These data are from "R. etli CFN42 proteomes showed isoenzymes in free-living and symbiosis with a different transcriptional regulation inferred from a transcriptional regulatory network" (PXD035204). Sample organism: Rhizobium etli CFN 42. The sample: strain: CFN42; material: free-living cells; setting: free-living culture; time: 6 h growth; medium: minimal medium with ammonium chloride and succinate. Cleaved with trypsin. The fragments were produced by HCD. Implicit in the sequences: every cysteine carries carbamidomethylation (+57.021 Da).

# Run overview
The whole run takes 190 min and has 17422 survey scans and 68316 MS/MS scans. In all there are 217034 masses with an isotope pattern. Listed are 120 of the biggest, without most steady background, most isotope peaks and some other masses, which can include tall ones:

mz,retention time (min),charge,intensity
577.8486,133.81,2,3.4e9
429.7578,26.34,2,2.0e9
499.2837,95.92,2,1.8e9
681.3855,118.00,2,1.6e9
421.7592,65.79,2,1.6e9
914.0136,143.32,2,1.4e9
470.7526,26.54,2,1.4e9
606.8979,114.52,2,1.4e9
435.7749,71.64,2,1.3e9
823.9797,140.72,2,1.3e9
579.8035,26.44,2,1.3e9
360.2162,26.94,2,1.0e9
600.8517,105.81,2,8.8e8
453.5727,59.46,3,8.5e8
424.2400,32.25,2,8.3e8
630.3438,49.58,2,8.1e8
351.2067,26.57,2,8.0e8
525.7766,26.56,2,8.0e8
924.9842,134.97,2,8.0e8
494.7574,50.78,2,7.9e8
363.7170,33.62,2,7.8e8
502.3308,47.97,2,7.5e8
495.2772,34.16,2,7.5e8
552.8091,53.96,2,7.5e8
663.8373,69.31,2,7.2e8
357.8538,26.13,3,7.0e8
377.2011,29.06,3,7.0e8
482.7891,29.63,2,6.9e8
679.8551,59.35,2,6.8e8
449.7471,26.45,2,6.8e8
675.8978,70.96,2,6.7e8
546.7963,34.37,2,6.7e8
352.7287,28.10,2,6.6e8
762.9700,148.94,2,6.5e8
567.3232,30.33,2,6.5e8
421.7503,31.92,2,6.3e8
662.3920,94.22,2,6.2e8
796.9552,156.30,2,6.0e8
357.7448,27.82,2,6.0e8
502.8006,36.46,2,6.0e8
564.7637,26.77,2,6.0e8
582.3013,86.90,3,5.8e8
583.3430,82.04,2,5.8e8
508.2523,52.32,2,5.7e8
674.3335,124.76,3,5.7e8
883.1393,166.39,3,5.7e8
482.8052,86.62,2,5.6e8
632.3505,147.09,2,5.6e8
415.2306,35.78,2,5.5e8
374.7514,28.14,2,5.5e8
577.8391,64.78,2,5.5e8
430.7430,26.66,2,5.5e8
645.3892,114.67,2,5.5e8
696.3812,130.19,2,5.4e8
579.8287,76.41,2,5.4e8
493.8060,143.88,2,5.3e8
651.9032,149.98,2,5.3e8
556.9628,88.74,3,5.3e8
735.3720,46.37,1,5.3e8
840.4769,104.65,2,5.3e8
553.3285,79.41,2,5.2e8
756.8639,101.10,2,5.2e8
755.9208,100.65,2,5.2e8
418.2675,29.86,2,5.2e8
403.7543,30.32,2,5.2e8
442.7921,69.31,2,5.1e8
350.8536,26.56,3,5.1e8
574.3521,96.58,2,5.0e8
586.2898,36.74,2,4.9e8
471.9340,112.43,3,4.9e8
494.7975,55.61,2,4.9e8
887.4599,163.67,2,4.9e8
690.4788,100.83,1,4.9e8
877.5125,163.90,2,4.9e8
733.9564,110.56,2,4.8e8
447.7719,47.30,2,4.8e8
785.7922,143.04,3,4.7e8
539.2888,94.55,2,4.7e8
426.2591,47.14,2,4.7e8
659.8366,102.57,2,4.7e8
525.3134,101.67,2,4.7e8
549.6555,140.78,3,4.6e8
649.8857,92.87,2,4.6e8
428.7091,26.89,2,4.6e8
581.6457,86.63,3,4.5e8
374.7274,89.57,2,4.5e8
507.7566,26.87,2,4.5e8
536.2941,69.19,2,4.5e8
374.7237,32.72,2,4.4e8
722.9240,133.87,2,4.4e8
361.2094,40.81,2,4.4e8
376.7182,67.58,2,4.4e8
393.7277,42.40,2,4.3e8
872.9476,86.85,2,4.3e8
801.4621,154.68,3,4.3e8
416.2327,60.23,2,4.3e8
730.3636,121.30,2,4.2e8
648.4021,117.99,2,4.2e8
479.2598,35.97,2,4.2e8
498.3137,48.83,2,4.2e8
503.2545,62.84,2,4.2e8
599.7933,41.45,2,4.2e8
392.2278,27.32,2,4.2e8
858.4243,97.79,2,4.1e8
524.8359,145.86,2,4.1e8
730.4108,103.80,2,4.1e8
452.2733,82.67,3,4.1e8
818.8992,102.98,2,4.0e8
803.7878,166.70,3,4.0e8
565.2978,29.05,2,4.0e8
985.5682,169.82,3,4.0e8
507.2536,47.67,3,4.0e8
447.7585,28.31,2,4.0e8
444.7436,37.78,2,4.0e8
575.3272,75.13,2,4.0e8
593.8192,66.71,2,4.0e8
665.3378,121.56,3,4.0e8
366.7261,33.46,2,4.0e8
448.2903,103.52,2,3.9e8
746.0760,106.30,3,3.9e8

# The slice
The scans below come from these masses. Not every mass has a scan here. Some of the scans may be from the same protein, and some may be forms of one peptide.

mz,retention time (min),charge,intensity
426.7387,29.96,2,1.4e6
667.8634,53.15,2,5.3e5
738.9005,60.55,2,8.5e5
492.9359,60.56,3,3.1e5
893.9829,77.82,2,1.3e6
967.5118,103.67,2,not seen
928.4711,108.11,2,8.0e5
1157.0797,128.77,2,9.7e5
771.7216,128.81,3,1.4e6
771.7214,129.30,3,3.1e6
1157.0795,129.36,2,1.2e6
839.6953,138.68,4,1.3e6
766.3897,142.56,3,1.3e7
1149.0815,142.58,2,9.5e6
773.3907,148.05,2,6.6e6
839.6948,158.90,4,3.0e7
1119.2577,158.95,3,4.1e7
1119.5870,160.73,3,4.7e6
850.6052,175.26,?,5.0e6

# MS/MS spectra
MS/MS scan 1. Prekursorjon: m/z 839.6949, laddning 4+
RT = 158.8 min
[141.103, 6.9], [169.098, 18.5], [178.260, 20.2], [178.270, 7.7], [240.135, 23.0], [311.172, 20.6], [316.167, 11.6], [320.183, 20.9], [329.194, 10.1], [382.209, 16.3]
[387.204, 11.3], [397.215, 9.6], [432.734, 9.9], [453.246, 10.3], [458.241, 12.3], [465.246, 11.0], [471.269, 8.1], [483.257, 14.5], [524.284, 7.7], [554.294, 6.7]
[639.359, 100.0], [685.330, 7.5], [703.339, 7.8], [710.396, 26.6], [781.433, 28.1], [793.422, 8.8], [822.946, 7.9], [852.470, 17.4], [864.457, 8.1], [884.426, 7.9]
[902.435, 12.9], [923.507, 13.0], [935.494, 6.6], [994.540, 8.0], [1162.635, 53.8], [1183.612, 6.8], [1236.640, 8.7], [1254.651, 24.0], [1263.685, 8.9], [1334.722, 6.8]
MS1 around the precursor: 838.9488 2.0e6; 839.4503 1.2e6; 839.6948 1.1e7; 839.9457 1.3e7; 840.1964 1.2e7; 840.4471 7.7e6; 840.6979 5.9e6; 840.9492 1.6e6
Shortlist: {"GGTPQYVQAPIAAPAFAAPAAAATPAAAAAAPAAAPGR": 0.90}
From: Biotin carboxyl carrier protein of acetyl-CoA carboxylase (accBch, Q2K925)
What each peak is:
* 141.103 = int AP-CO
* 169.098 = int AP
* 240.135 = int AAP
* 311.172 = int AAPA
* 316.167 = int PAF
* 320.183 = y7(2+)
* 329.194 = y3
* 382.209 = int PAAAA
* 387.204 = int APAF
* 453.246 = int PAAAAA
* 458.241 = int PAFAA
* 465.246 = int PAAAPG
* 471.269 = y5
* 483.257 = int PAAAAT
* 639.359 = y7
* 685.330 = b7-H2O
* 703.339 = b7
* 710.396 = y8
* 781.433 = y9
* 822.946 = y20(2+)
* 852.470 = y10
* 884.426 = b9-H2O
* 902.435 = b9
* 923.507 = y11
* 994.540 = y12
* 1162.635 = y14
* 1183.612 = b12
* 1236.640 = b13-H2O
* 1254.651 = b13
* 1263.685 = y15
* 1334.722 = y16

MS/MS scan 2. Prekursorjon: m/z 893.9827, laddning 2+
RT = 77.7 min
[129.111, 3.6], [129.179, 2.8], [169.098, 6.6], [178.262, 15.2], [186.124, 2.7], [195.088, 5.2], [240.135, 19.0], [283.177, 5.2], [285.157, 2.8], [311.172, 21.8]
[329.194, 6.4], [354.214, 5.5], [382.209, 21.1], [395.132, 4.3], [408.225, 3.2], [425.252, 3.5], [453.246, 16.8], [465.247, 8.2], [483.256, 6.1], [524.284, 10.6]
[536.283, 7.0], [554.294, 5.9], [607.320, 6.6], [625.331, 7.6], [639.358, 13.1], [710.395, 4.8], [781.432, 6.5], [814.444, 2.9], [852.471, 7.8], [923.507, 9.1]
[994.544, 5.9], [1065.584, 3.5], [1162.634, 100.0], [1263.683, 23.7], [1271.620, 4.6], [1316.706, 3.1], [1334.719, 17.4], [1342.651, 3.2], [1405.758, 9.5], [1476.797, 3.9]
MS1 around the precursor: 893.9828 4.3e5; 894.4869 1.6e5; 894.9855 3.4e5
Against scan 1, this peptide measures about 1568.80 Da lighter. Recurring here: that scan's y8, y9, y10, y11, y12, y14, y15 and y16.
Shortlist: {"AAPAAAATPAAAAAAPAAAPGR": 0.98}
From: Biotin carboxyl carrier protein of acetyl-CoA carboxylase (accBch, Q2K925)
What each peak is:
* 169.098 = int AP
* 240.135 = b3
* 283.177 = a4
* 285.157 = int AAAA
* 311.172 = b4
* 329.194 = y3
* 354.214 = a5
* 382.209 = b5
* 408.225 = int PAAAP
* 425.252 = a6
* 453.246 = b6
* 465.247 = int PAAAPG
* 483.256 = int PAAAAT
* 524.284 = b7
* 607.320 = b8-H2O
* 625.331 = b8
* 639.358 = y7
* 710.395 = y8
* 781.432 = y9
* 852.471 = y10
* 923.507 = y11
* 994.544 = y12
* 1065.584 = y13
* 1162.634 = y14
* 1263.683 = y15
* 1316.706 = b17
* 1334.719 = y16
* 1405.758 = y17
* 1476.797 = y18

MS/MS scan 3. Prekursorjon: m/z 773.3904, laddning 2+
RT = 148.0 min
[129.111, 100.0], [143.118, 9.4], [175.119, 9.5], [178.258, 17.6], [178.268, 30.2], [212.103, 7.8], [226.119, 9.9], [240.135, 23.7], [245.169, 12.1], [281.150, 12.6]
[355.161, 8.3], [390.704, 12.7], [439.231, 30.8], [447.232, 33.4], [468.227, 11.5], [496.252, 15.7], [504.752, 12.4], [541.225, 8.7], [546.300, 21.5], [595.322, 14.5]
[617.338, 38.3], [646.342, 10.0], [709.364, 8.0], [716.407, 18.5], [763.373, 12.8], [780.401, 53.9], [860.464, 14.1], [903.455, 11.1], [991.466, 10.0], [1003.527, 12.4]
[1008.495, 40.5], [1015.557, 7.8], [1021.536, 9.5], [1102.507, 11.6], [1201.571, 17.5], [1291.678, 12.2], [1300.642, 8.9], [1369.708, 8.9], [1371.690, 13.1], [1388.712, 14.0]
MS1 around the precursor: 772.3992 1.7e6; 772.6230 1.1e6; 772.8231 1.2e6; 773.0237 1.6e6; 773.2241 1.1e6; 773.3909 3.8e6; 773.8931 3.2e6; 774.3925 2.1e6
Shortlist: {"NPANVVNAPMVGTVY": 0.98}
From: Biotin carboxyl carrier protein of acetyl-CoA carboxylase (accBch, Q2K925)
What each peak is:
* 212.103 = b2
* 281.150 = y2
* 496.252 = b5
* 595.322 = b6
* 709.364 = b7
* 763.373 = b8-NH3
* 780.401 = b8
* 991.466 = b10-NH3
* 1008.495 = b10

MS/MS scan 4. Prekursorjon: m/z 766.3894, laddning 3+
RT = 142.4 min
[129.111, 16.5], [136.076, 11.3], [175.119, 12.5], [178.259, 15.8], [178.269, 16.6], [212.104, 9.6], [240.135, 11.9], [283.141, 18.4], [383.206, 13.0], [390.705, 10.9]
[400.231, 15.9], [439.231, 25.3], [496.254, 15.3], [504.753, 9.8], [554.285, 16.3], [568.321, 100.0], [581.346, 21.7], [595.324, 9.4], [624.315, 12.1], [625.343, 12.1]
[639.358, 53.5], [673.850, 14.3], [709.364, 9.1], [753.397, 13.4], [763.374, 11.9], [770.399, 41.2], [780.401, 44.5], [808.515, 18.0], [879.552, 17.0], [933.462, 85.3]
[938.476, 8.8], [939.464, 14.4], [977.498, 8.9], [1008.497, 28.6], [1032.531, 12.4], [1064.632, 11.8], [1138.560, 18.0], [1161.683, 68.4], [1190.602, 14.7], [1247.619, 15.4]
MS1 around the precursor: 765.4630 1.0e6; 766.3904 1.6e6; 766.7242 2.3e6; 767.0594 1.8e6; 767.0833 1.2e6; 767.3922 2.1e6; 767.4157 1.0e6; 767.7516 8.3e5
Relative to scan 3, the neutral mass is about 751.38 Da heavier. Recurring here: scan 3's b2, b5, b6, b7, b8 and b10. Moved by the same mass: scan 3's y2 to 1032.531 (y10 here).
Shortlist: {"NPANVVNAPMVGTVYMAPAPGAR": 0.90, "PNANVVNAPMVGTVYMAPAPGAR": 0.05}
From: Biotin carboxyl carrier protein of acetyl-CoA carboxylase (accBch, Q2K925)
What each peak is (best match):
* 136.076 = imm Y
* 175.119 = y1
* 212.104 = b2
* 240.135 = int APA
* 283.141 = b3
* 383.206 = y4-NH3
* 400.231 = y4
* 496.254 = b5
* 568.321 = y6
* 595.324 = b6
* 639.358 = y7
* 709.364 = b7
* 763.374 = b8-NH3
* 770.399 = y8
* 780.401 = b8
* 933.462 = y9
* 1008.497 = b10
* 1032.531 = y10
* 1190.602 = y12
* 1247.619 = b13-H2O

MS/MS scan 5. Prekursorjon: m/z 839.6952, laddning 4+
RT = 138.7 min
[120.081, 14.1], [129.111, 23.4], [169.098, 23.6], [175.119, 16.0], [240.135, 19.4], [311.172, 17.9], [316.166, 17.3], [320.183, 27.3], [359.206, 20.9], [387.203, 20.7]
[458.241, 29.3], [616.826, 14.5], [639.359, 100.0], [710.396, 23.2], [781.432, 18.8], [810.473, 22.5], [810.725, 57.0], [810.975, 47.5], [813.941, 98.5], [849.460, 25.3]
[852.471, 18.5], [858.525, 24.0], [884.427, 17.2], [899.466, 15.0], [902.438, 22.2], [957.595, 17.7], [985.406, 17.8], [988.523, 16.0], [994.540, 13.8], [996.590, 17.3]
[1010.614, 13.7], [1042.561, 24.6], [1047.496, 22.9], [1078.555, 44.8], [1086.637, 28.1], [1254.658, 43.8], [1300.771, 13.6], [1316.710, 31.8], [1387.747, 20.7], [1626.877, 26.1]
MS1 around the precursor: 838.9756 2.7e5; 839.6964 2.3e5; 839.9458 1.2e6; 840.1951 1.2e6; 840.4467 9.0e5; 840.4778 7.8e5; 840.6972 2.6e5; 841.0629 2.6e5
Same precursor as scan 1, but 20 min earlier. Shared peaks include that scan's b9, b13, y7, y7(2+), y8, y9, y10 and y12.
Shortlist: {"GGTPQYVQAPIAAPAFAAPAAAATPAAAAAAPAAAPGR": 0.60}
From: Biotin carboxyl carrier protein of acetyl-CoA carboxylase (accBch, Q2K925), if the peptide is right
What each peak is:
* 120.081 = imm F
* 169.098 = int AP
* 175.119 = y1
* 240.135 = int AAP
* 311.172 = int AAPA
* 316.166 = int PAF
* 320.183 = y7(2+)
* 387.203 = int APAF
* 458.241 = int PAFAA
* 639.359 = y7
* 710.396 = y8
* 781.432 = y9
* 813.941 = y20-H2O(2+)
* 849.460 = y21-H2O(2+)
* 852.471 = y10
* 884.427 = b9-H2O
* 902.438 = b9
* 994.540 = y12
* 1042.561 = y25-H2O(2+)
* 1254.658 = b13
* 1316.710 = y16-H2O
* 1387.747 = y17-H2O
* 1626.877 = y20-H2O

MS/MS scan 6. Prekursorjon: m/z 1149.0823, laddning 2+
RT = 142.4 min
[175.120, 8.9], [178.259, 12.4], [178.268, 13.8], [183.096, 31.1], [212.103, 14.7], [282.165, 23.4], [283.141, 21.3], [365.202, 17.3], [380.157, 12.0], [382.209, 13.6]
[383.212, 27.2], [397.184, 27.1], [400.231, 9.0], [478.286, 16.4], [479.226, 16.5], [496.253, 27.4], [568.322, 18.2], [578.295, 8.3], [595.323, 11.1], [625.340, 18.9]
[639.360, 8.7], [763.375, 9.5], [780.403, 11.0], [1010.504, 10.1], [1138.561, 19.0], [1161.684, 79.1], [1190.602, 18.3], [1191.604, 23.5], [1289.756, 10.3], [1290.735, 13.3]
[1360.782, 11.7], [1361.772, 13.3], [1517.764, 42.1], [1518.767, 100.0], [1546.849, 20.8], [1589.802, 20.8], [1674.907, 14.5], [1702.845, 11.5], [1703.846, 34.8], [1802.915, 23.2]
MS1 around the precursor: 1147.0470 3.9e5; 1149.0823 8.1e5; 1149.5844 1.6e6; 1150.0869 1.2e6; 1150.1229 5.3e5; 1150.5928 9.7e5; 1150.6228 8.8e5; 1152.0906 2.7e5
The same neutral mass as scan 4, in a different charge state and at about the same time. The peaks in common include that scan's b5, b6, b8, y1, y4, y6, y7 and y12.
Shortlist: {"NPANVVNAPMVGTVYMAPAPGAR": 0.99}
From: Biotin carboxyl carrier protein of acetyl-CoA carboxylase (accBch, Q2K925)
What each peak is:
* 175.120 = y1
* 212.103 = b2
* 283.141 = b3
* 380.157 = b4-NH3
* 382.209 = int PANV
* 397.184 = b4
* 400.231 = y4
* 479.226 = b5-NH3
* 496.253 = b5
* 568.322 = y6
* 578.295 = b6-NH3
* 595.323 = b6
* 639.360 = y7
* 763.375 = b8-NH3
* 780.403 = b8
* 1190.602 = y12
* 1191.604 = y12 M+1
* 1517.764 = y15
* 1702.845 = y17

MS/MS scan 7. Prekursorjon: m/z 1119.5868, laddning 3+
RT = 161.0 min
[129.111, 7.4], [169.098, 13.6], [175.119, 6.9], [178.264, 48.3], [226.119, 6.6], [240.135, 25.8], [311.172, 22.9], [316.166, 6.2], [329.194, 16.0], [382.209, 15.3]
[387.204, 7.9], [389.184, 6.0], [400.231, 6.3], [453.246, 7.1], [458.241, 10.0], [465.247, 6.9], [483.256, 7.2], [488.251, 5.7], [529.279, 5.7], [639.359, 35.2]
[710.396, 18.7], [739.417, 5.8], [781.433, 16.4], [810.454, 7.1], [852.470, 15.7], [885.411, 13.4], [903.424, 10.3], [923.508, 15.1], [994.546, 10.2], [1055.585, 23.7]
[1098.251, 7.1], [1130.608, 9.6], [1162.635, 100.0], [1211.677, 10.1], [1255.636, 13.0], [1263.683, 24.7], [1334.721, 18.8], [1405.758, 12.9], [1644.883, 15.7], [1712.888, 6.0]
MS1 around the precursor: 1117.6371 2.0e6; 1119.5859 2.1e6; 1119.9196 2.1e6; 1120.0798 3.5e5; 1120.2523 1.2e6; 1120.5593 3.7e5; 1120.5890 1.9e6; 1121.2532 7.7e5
Against scan 1, the neutral mass is about 0.99 Da heavier. Recurring here: scan 1's y8, y9, y10, y11, y12, y14, y15 and y16. Moved by the same mass: that scan's b9 to 903.424, b13 to 1255.636.
Shortlist: {"GGTPQYVQ[Deamidated]APIAAPAFAAPAAAATPAAAAAAPAAAPGR": 0.50, "GGTPQ[Deamidated]YVQAPIAAPAFAAPAAAATPAAAAAAPAAAPGR": 0.35}
From: Biotin carboxyl carrier protein of acetyl-CoA carboxylase (accBch, Q2K925)
What each peak is (best match):
* 169.098 = int AP
* 175.119 = y1
* 226.119 = int PQ
* 240.135 = int AAP
* 311.172 = int AAPA
* 316.166 = int PAF
* 329.194 = y3
* 382.209 = int PAAAA
* 387.204 = int APAF
* 389.184 = int PQY
* 400.231 = y4
* 453.246 = int PAAAAA
* 458.241 = int PAFAA
* 465.247 = int PAAAPG
* 483.256 = int PAAAAT
* 488.251 = int PQYV
* 639.359 = y7
* 710.396 = y8
* 781.433 = y9
* 852.470 = y10
* 885.411 = b9-H2O
* 903.424 = b9
* 923.508 = y11
* 994.546 = y12
* 1162.635 = y14
* 1255.636 = b13
* 1263.683 = y15
* 1334.721 = y16
* 1405.758 = y17
* 1644.883 = y20

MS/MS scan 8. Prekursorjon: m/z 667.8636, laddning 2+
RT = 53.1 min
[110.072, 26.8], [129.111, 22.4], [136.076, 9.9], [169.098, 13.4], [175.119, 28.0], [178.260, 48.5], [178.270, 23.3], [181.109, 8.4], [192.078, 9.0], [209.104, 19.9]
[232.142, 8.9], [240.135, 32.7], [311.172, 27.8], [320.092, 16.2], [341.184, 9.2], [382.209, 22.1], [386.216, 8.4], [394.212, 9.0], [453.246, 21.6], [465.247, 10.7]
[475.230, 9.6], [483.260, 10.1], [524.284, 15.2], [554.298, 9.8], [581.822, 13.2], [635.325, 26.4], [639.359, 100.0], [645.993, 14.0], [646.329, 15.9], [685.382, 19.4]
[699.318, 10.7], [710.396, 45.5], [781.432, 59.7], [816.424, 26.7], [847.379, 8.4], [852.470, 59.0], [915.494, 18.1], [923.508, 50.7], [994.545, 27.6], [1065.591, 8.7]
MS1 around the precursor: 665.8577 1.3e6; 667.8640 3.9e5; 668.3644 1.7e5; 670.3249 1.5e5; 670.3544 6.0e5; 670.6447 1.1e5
Against scan 2, this peptide measures about 452.24 Da lighter. Recurring here: that scan's y7, y8, y9, y10, y11, y12 and y13.
Shortlist: {"ATPAAAAAAPAAAPGR": 0.99}
From: Biotin carboxyl carrier protein of acetyl-CoA carboxylase (accBch, Q2K925)
What each peak is:
* 169.098 = int PA
* 175.119 = y1
* 232.142 = y2
* 240.135 = int PAA
* 311.172 = int PAAA
* 341.184 = b4
* 382.209 = int PAAAA
* 394.212 = b5-H2O
* 453.246 = int PAAAAA
* 465.247 = b6-H2O
* 483.260 = b6
* 554.298 = b7
* 581.822 = y14(2+)
* 639.359 = y7
* 710.396 = y8
* 781.432 = y9
* 852.470 = y10
* 923.508 = y11
* 994.545 = y12
* 1065.591 = y13

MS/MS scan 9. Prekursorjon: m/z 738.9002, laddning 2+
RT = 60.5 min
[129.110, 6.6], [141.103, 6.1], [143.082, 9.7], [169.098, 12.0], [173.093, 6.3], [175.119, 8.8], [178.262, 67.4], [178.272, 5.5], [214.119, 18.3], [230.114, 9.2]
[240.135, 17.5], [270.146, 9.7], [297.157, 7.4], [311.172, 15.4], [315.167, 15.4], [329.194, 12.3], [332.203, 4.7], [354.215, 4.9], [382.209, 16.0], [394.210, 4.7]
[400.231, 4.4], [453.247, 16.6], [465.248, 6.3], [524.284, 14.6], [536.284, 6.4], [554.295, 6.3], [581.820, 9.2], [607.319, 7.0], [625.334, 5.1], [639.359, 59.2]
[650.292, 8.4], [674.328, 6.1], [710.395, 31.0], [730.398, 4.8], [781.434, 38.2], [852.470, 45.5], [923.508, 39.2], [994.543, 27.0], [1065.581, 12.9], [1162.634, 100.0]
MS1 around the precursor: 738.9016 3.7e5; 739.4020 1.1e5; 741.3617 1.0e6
Compared with scan 8, the neutral mass is about 142.07 Da heavier. Recurring here: that scan's y7, y8, y9, y10, y11, y12, y13 and y14(2+). Moved by the same mass: scan 8's b6 to 625.334 (b8 here).
Shortlist: {"AAATPAAAAAAPAAAPGR": 0.99}
From: Biotin carboxyl carrier protein of acetyl-CoA carboxylase (accBch, Q2K925)
What each peak is:
* 141.103 = int PA-CO
* 143.082 = b2
* 169.098 = int PA
* 173.093 = int AT
* 175.119 = y1
* 214.119 = b3
* 240.135 = int PAA
* 270.146 = int ATP
* 297.157 = b4-H2O
* 311.172 = int PAAA
* 315.167 = b4
* 329.194 = y3
* 382.209 = int PAAAA
* 394.210 = b5-H2O
* 400.231 = y4
* 453.247 = int PAAAAA
* 465.248 = b6-H2O
* 536.284 = b7-H2O
* 554.295 = b7
* 581.820 = y14(2+)
* 607.319 = b8-H2O
* 625.334 = b8
* 639.359 = y7
* 710.395 = y8
* 781.434 = y9
* 852.470 = y10
* 923.508 = y11
* 994.543 = y12
* 1065.581 = y13
* 1162.634 = y14

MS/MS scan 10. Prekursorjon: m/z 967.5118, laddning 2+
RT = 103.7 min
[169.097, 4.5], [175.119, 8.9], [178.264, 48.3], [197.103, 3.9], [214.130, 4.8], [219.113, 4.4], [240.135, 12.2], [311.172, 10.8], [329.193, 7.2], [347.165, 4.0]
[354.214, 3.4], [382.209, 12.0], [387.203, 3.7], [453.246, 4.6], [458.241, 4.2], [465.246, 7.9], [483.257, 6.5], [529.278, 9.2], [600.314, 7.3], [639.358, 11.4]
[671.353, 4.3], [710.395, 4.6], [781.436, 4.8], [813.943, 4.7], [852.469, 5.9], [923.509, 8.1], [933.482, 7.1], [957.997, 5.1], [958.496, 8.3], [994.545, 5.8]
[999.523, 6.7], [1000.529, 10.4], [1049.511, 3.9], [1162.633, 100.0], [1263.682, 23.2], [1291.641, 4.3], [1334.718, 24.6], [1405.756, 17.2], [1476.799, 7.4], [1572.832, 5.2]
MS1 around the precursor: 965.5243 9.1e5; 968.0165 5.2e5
Against scan 2, this peptide measures about 147.06 Da heavier. Shared peaks include scan 2's y10, y11, y12, y14, y15, y16, y17 and y18. Moved by the same mass: that scan's b3 to 387.203 (b4 here), b4 to 458.241 (b5 here), b5 to 529.278 (b6 here), b6 to 600.314 (b7 here), b7 to 671.353 (b8 here).
Shortlist: {"FAAPAAAATPAAAAAAPAAAPGR": 0.90}
From: Biotin carboxyl carrier protein of acetyl-CoA carboxylase (accBch, Q2K925)
What each peak is:
* 169.097 = int AP
* 175.119 = y1
* 214.130 = y2-H2O
* 219.113 = b2
* 240.135 = int AAP
* 311.172 = int AAPA
* 329.193 = y3
* 382.209 = int PAAAA
* 387.203 = b4
* 453.246 = int PAAAAA
* 458.241 = b5
* 465.246 = int PAAAPG
* 483.257 = int PAAAAT
* 529.278 = b6
* 600.314 = b7
* 639.358 = y7
* 671.353 = b8
* 710.395 = y8
* 781.436 = y9
* 813.943 = y20-H2O(2+)
* 852.469 = y10
* 923.509 = y11
* 994.545 = y12
* 1162.633 = y14
* 1263.682 = y15
* 1334.718 = y16
* 1405.756 = y17
* 1476.799 = y18

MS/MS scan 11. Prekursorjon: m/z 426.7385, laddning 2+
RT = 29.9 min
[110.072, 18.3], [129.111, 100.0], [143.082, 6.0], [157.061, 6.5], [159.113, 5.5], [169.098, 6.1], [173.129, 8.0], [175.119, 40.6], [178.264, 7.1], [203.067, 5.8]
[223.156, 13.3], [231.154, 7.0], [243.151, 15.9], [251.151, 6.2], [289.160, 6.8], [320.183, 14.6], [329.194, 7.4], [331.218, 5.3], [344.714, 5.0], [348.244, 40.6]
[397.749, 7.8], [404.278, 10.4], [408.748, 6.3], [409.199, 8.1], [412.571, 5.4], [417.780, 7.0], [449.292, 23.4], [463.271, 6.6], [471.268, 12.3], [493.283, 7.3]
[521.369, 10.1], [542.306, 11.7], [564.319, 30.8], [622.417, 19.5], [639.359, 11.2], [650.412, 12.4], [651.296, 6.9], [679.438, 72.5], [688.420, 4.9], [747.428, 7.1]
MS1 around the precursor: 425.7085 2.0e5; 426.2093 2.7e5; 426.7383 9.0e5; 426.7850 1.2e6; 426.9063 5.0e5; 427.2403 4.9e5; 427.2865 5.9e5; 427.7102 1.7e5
Compared with scan 9, this peptide measures about 624.32 Da lighter. The peaks in common include scan 9's b2, y1, y3 and y7.
Shortlist: {"AAAPAAAPGR": 0.99}
From: Biotin carboxyl carrier protein of acetyl-CoA carboxylase (accBch, Q2K925)
What each peak is:
* 143.082 = b2
* 175.119 = y1
* 320.183 = y7(2+)
* 329.194 = y3
* 471.268 = y5
* 542.306 = y6
* 639.359 = y7

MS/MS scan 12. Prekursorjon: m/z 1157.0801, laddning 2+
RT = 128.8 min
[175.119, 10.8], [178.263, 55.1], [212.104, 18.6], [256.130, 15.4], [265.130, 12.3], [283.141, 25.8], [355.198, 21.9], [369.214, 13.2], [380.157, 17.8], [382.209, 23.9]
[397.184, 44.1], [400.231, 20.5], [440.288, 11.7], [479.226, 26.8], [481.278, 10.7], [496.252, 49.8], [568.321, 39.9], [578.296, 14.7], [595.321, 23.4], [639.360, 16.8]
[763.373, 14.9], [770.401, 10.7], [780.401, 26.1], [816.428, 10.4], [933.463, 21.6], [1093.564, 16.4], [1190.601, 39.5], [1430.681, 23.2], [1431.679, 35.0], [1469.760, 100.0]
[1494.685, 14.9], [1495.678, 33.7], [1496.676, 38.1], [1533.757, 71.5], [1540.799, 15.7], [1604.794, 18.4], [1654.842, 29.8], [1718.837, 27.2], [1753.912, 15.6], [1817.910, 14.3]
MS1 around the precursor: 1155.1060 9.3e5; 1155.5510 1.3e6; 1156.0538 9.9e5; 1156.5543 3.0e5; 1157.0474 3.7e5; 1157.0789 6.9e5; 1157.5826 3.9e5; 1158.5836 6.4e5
Compared with scan 6, the neutral mass is about 16.00 Da heavier. Recurring here: scan 6's b5, b6, b8, y1, y4, y6, y7 and y12. Shifted by that mass: scan 6's y15 to 1533.757, y17 to 1718.837.
Shortlist: {"NPANVVNAPM[Oxidation]VGTVYMAPAPGAR": 0.99}
From: Biotin carboxyl carrier protein of acetyl-CoA carboxylase (accBch, Q2K925)
What each peak is:
* 175.119 = y1
* 212.104 = b2
* 265.130 = b3-H2O
* 283.141 = b3
* 380.157 = b4-NH3
* 382.209 = int PANV
* 397.184 = b4
* 400.231 = y4
* 479.226 = b5-NH3
* 481.278 = int PANVV
* 496.252 = b5
* 568.321 = y6
* 578.296 = b6-NH3
* 595.321 = b6
* 639.360 = y7
* 763.373 = b8-NH3
* 770.401 = y8
* 780.401 = b8
* 933.463 = y9
* 1190.601 = y12
* 1469.760 = y15-CH4SO
* 1533.757 = y15
* 1540.799 = y16-CH4SO
* 1604.794 = y16
* 1654.842 = y17-CH4SO
* 1718.837 = y17
* 1753.912 = y18-CH4SO
* 1817.910 = y18

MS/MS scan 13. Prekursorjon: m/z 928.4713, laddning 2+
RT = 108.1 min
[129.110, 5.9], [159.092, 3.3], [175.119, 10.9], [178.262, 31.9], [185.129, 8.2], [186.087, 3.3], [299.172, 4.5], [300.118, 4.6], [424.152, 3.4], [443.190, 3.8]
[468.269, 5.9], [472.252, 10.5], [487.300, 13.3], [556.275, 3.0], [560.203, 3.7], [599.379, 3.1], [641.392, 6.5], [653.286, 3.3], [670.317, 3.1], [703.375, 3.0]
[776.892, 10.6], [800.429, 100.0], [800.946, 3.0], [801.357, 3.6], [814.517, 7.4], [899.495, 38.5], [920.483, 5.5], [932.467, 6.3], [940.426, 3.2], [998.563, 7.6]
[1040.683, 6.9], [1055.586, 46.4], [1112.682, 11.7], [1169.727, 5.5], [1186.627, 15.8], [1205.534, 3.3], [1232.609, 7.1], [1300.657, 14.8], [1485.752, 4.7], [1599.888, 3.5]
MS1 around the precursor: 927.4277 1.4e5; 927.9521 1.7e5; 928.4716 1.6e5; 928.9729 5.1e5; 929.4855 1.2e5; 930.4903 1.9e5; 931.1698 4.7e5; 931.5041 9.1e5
Shortlist: not identified

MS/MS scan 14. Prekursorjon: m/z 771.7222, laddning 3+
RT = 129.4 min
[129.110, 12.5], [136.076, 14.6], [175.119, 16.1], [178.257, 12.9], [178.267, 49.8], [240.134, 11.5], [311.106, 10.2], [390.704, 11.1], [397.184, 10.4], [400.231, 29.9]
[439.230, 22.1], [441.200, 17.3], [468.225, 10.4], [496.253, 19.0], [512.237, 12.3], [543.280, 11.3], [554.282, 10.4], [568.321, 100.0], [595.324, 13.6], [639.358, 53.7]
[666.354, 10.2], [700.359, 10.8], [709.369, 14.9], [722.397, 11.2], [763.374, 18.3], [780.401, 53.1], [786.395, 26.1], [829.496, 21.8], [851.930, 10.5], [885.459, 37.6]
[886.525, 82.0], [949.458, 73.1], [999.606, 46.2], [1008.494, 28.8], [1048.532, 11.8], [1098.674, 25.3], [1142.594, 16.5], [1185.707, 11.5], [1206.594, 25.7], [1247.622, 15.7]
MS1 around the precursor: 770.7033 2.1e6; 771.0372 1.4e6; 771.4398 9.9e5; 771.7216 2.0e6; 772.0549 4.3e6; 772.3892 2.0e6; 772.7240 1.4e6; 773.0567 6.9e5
Same neutral mass as scan 12, at another charge. A modification may sit on another residue here, which would move the fragments between the two sites. The peaks in common include that scan's b4, b5, b6, b8, y1, y4, y6 and y7.
Shortlist: {"NPANVVNAPMVGTVYM[Oxidation]APAPGAR": 0.98}
From: Biotin carboxyl carrier protein of acetyl-CoA carboxylase (accBch, Q2K925)
What each peak is:
* 136.076 = imm Y
* 175.119 = y1
* 240.134 = int APA
* 311.106 = int YM[Oxidation]
* 397.184 = b4
* 400.231 = y4
* 496.253 = b5
* 568.321 = y6
* 595.324 = b6
* 639.358 = y7
* 709.369 = b7
* 722.397 = y8-CH4SO
* 763.374 = b8-NH3
* 780.401 = b8
* 786.395 = y8
* 885.459 = y9-CH4SO
* 949.458 = y9
* 1008.494 = b10
* 1048.532 = y10
* 1142.594 = y12-CH4SO
* 1206.594 = y12
* 1247.622 = b13-H2O

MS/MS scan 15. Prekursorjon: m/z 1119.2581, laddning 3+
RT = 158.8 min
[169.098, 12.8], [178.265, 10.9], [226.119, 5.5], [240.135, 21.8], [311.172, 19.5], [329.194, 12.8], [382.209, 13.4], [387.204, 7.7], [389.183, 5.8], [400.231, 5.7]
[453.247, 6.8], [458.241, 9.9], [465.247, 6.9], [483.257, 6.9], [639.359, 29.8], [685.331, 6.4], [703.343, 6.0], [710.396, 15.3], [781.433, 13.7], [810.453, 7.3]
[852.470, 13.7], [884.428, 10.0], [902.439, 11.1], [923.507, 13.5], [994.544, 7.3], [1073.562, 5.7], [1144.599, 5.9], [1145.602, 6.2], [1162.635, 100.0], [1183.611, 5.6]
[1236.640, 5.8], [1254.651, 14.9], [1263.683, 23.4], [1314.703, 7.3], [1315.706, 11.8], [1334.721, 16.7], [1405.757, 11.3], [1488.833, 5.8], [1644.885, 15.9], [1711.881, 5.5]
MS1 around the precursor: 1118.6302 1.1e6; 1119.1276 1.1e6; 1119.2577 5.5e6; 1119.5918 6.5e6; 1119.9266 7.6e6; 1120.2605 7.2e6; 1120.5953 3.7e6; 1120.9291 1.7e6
The same neutral mass as scan 1, in a different charge state and at about the same time. The peaks in common include scan 1's y8, y9, y10, y11, y12, y14, y15 and y16.
Shortlist: {"GGTPQYVQAPIAAPAFAAPAAAATPAAAAAAPAAAPGR": 0.90}
From: Biotin carboxyl carrier protein of acetyl-CoA carboxylase (accBch, Q2K925)
What each peak is:
* 169.098 = int AP
* 226.119 = int PQ
* 240.135 = int AAP
* 311.172 = int AAPA
* 329.194 = y3
* 382.209 = int PAAAA
* 387.204 = int APAF
* 389.183 = int PQY
* 400.231 = y4
* 453.247 = int PAAAAA
* 458.241 = int PAFAA
* 465.247 = int PAAAPG
* 483.257 = int PAAAAT
* 639.359 = y7
* 685.331 = b7-H2O
* 703.343 = b7
* 710.396 = y8
* 781.433 = y9
* 852.470 = y10
* 884.428 = b9-H2O
* 902.439 = b9
* 923.507 = y11
* 994.544 = y12
* 1145.602 = y14-NH3
* 1162.635 = y14
* 1183.611 = b12
* 1236.640 = b13-H2O
* 1254.651 = b13
* 1263.683 = y15
* 1334.721 = y16
* 1405.757 = y17
* 1644.885 = y20
* 1711.881 = b18

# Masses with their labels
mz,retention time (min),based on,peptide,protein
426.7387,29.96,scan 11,AAAPAAAPGR,accBch
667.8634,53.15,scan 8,ATPAAAAAAPAAAPGR,accBch
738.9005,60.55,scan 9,AAATPAAAAAAPAAAPGR,accBch
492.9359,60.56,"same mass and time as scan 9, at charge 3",AAATPAAAAAAPAAAPGR,accBch
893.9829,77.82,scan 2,AAPAAAATPAAAAAAPAAAPGR,accBch
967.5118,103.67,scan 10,FAAPAAAATPAAAAAAPAAAPGR,accBch
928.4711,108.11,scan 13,no label,-
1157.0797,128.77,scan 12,NPANVVNAPM[Oxidation]VGTVYMAPAPGAR,accBch
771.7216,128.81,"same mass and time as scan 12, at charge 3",NPANVVNAPM[Oxidation]VGTVYMAPAPGAR,accBch
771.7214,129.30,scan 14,NPANVVNAPMVGTVYM[Oxidation]APAPGAR,accBch
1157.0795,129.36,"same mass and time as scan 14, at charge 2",NPANVVNAPMVGTVYM[Oxidation]APAPGAR,accBch
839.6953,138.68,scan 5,GGTPQYVQAPIAAPAFAAPAAAATPAAAAAAPAAAPGR (uncertain),"accBch, if the peptide is right"
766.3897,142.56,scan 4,NPANVVNAPMVGTVYMAPAPGAR,accBch
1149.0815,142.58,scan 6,NPANVVNAPMVGTVYMAPAPGAR,accBch
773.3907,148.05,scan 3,NPANVVNAPMVGTVY,accBch
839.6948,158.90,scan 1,GGTPQYVQAPIAAPAFAAPAAAATPAAAAAAPAAAPGR,accBch
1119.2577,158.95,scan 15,GGTPQYVQAPIAAPAFAAPAAAATPAAAAAAPAAAPGR,accBch
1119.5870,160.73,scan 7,GGTPQYVQ[Deamidated]APIAAPAFAAPAAAATPAAAAAAPAAAPGR (site uncertain),accBch
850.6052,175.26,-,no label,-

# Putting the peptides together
- Scans 1, 2, 3, 4, 6, 7, 8, 9, 10, 11, 12, 14 and 15: 8 peptides of Biotin carboxyl carrier protein of acetyl-CoA carboxylase (accBch, Q2K925). These scans cover residues 42-102 of its 158 residues. Scan 5 may belong here too.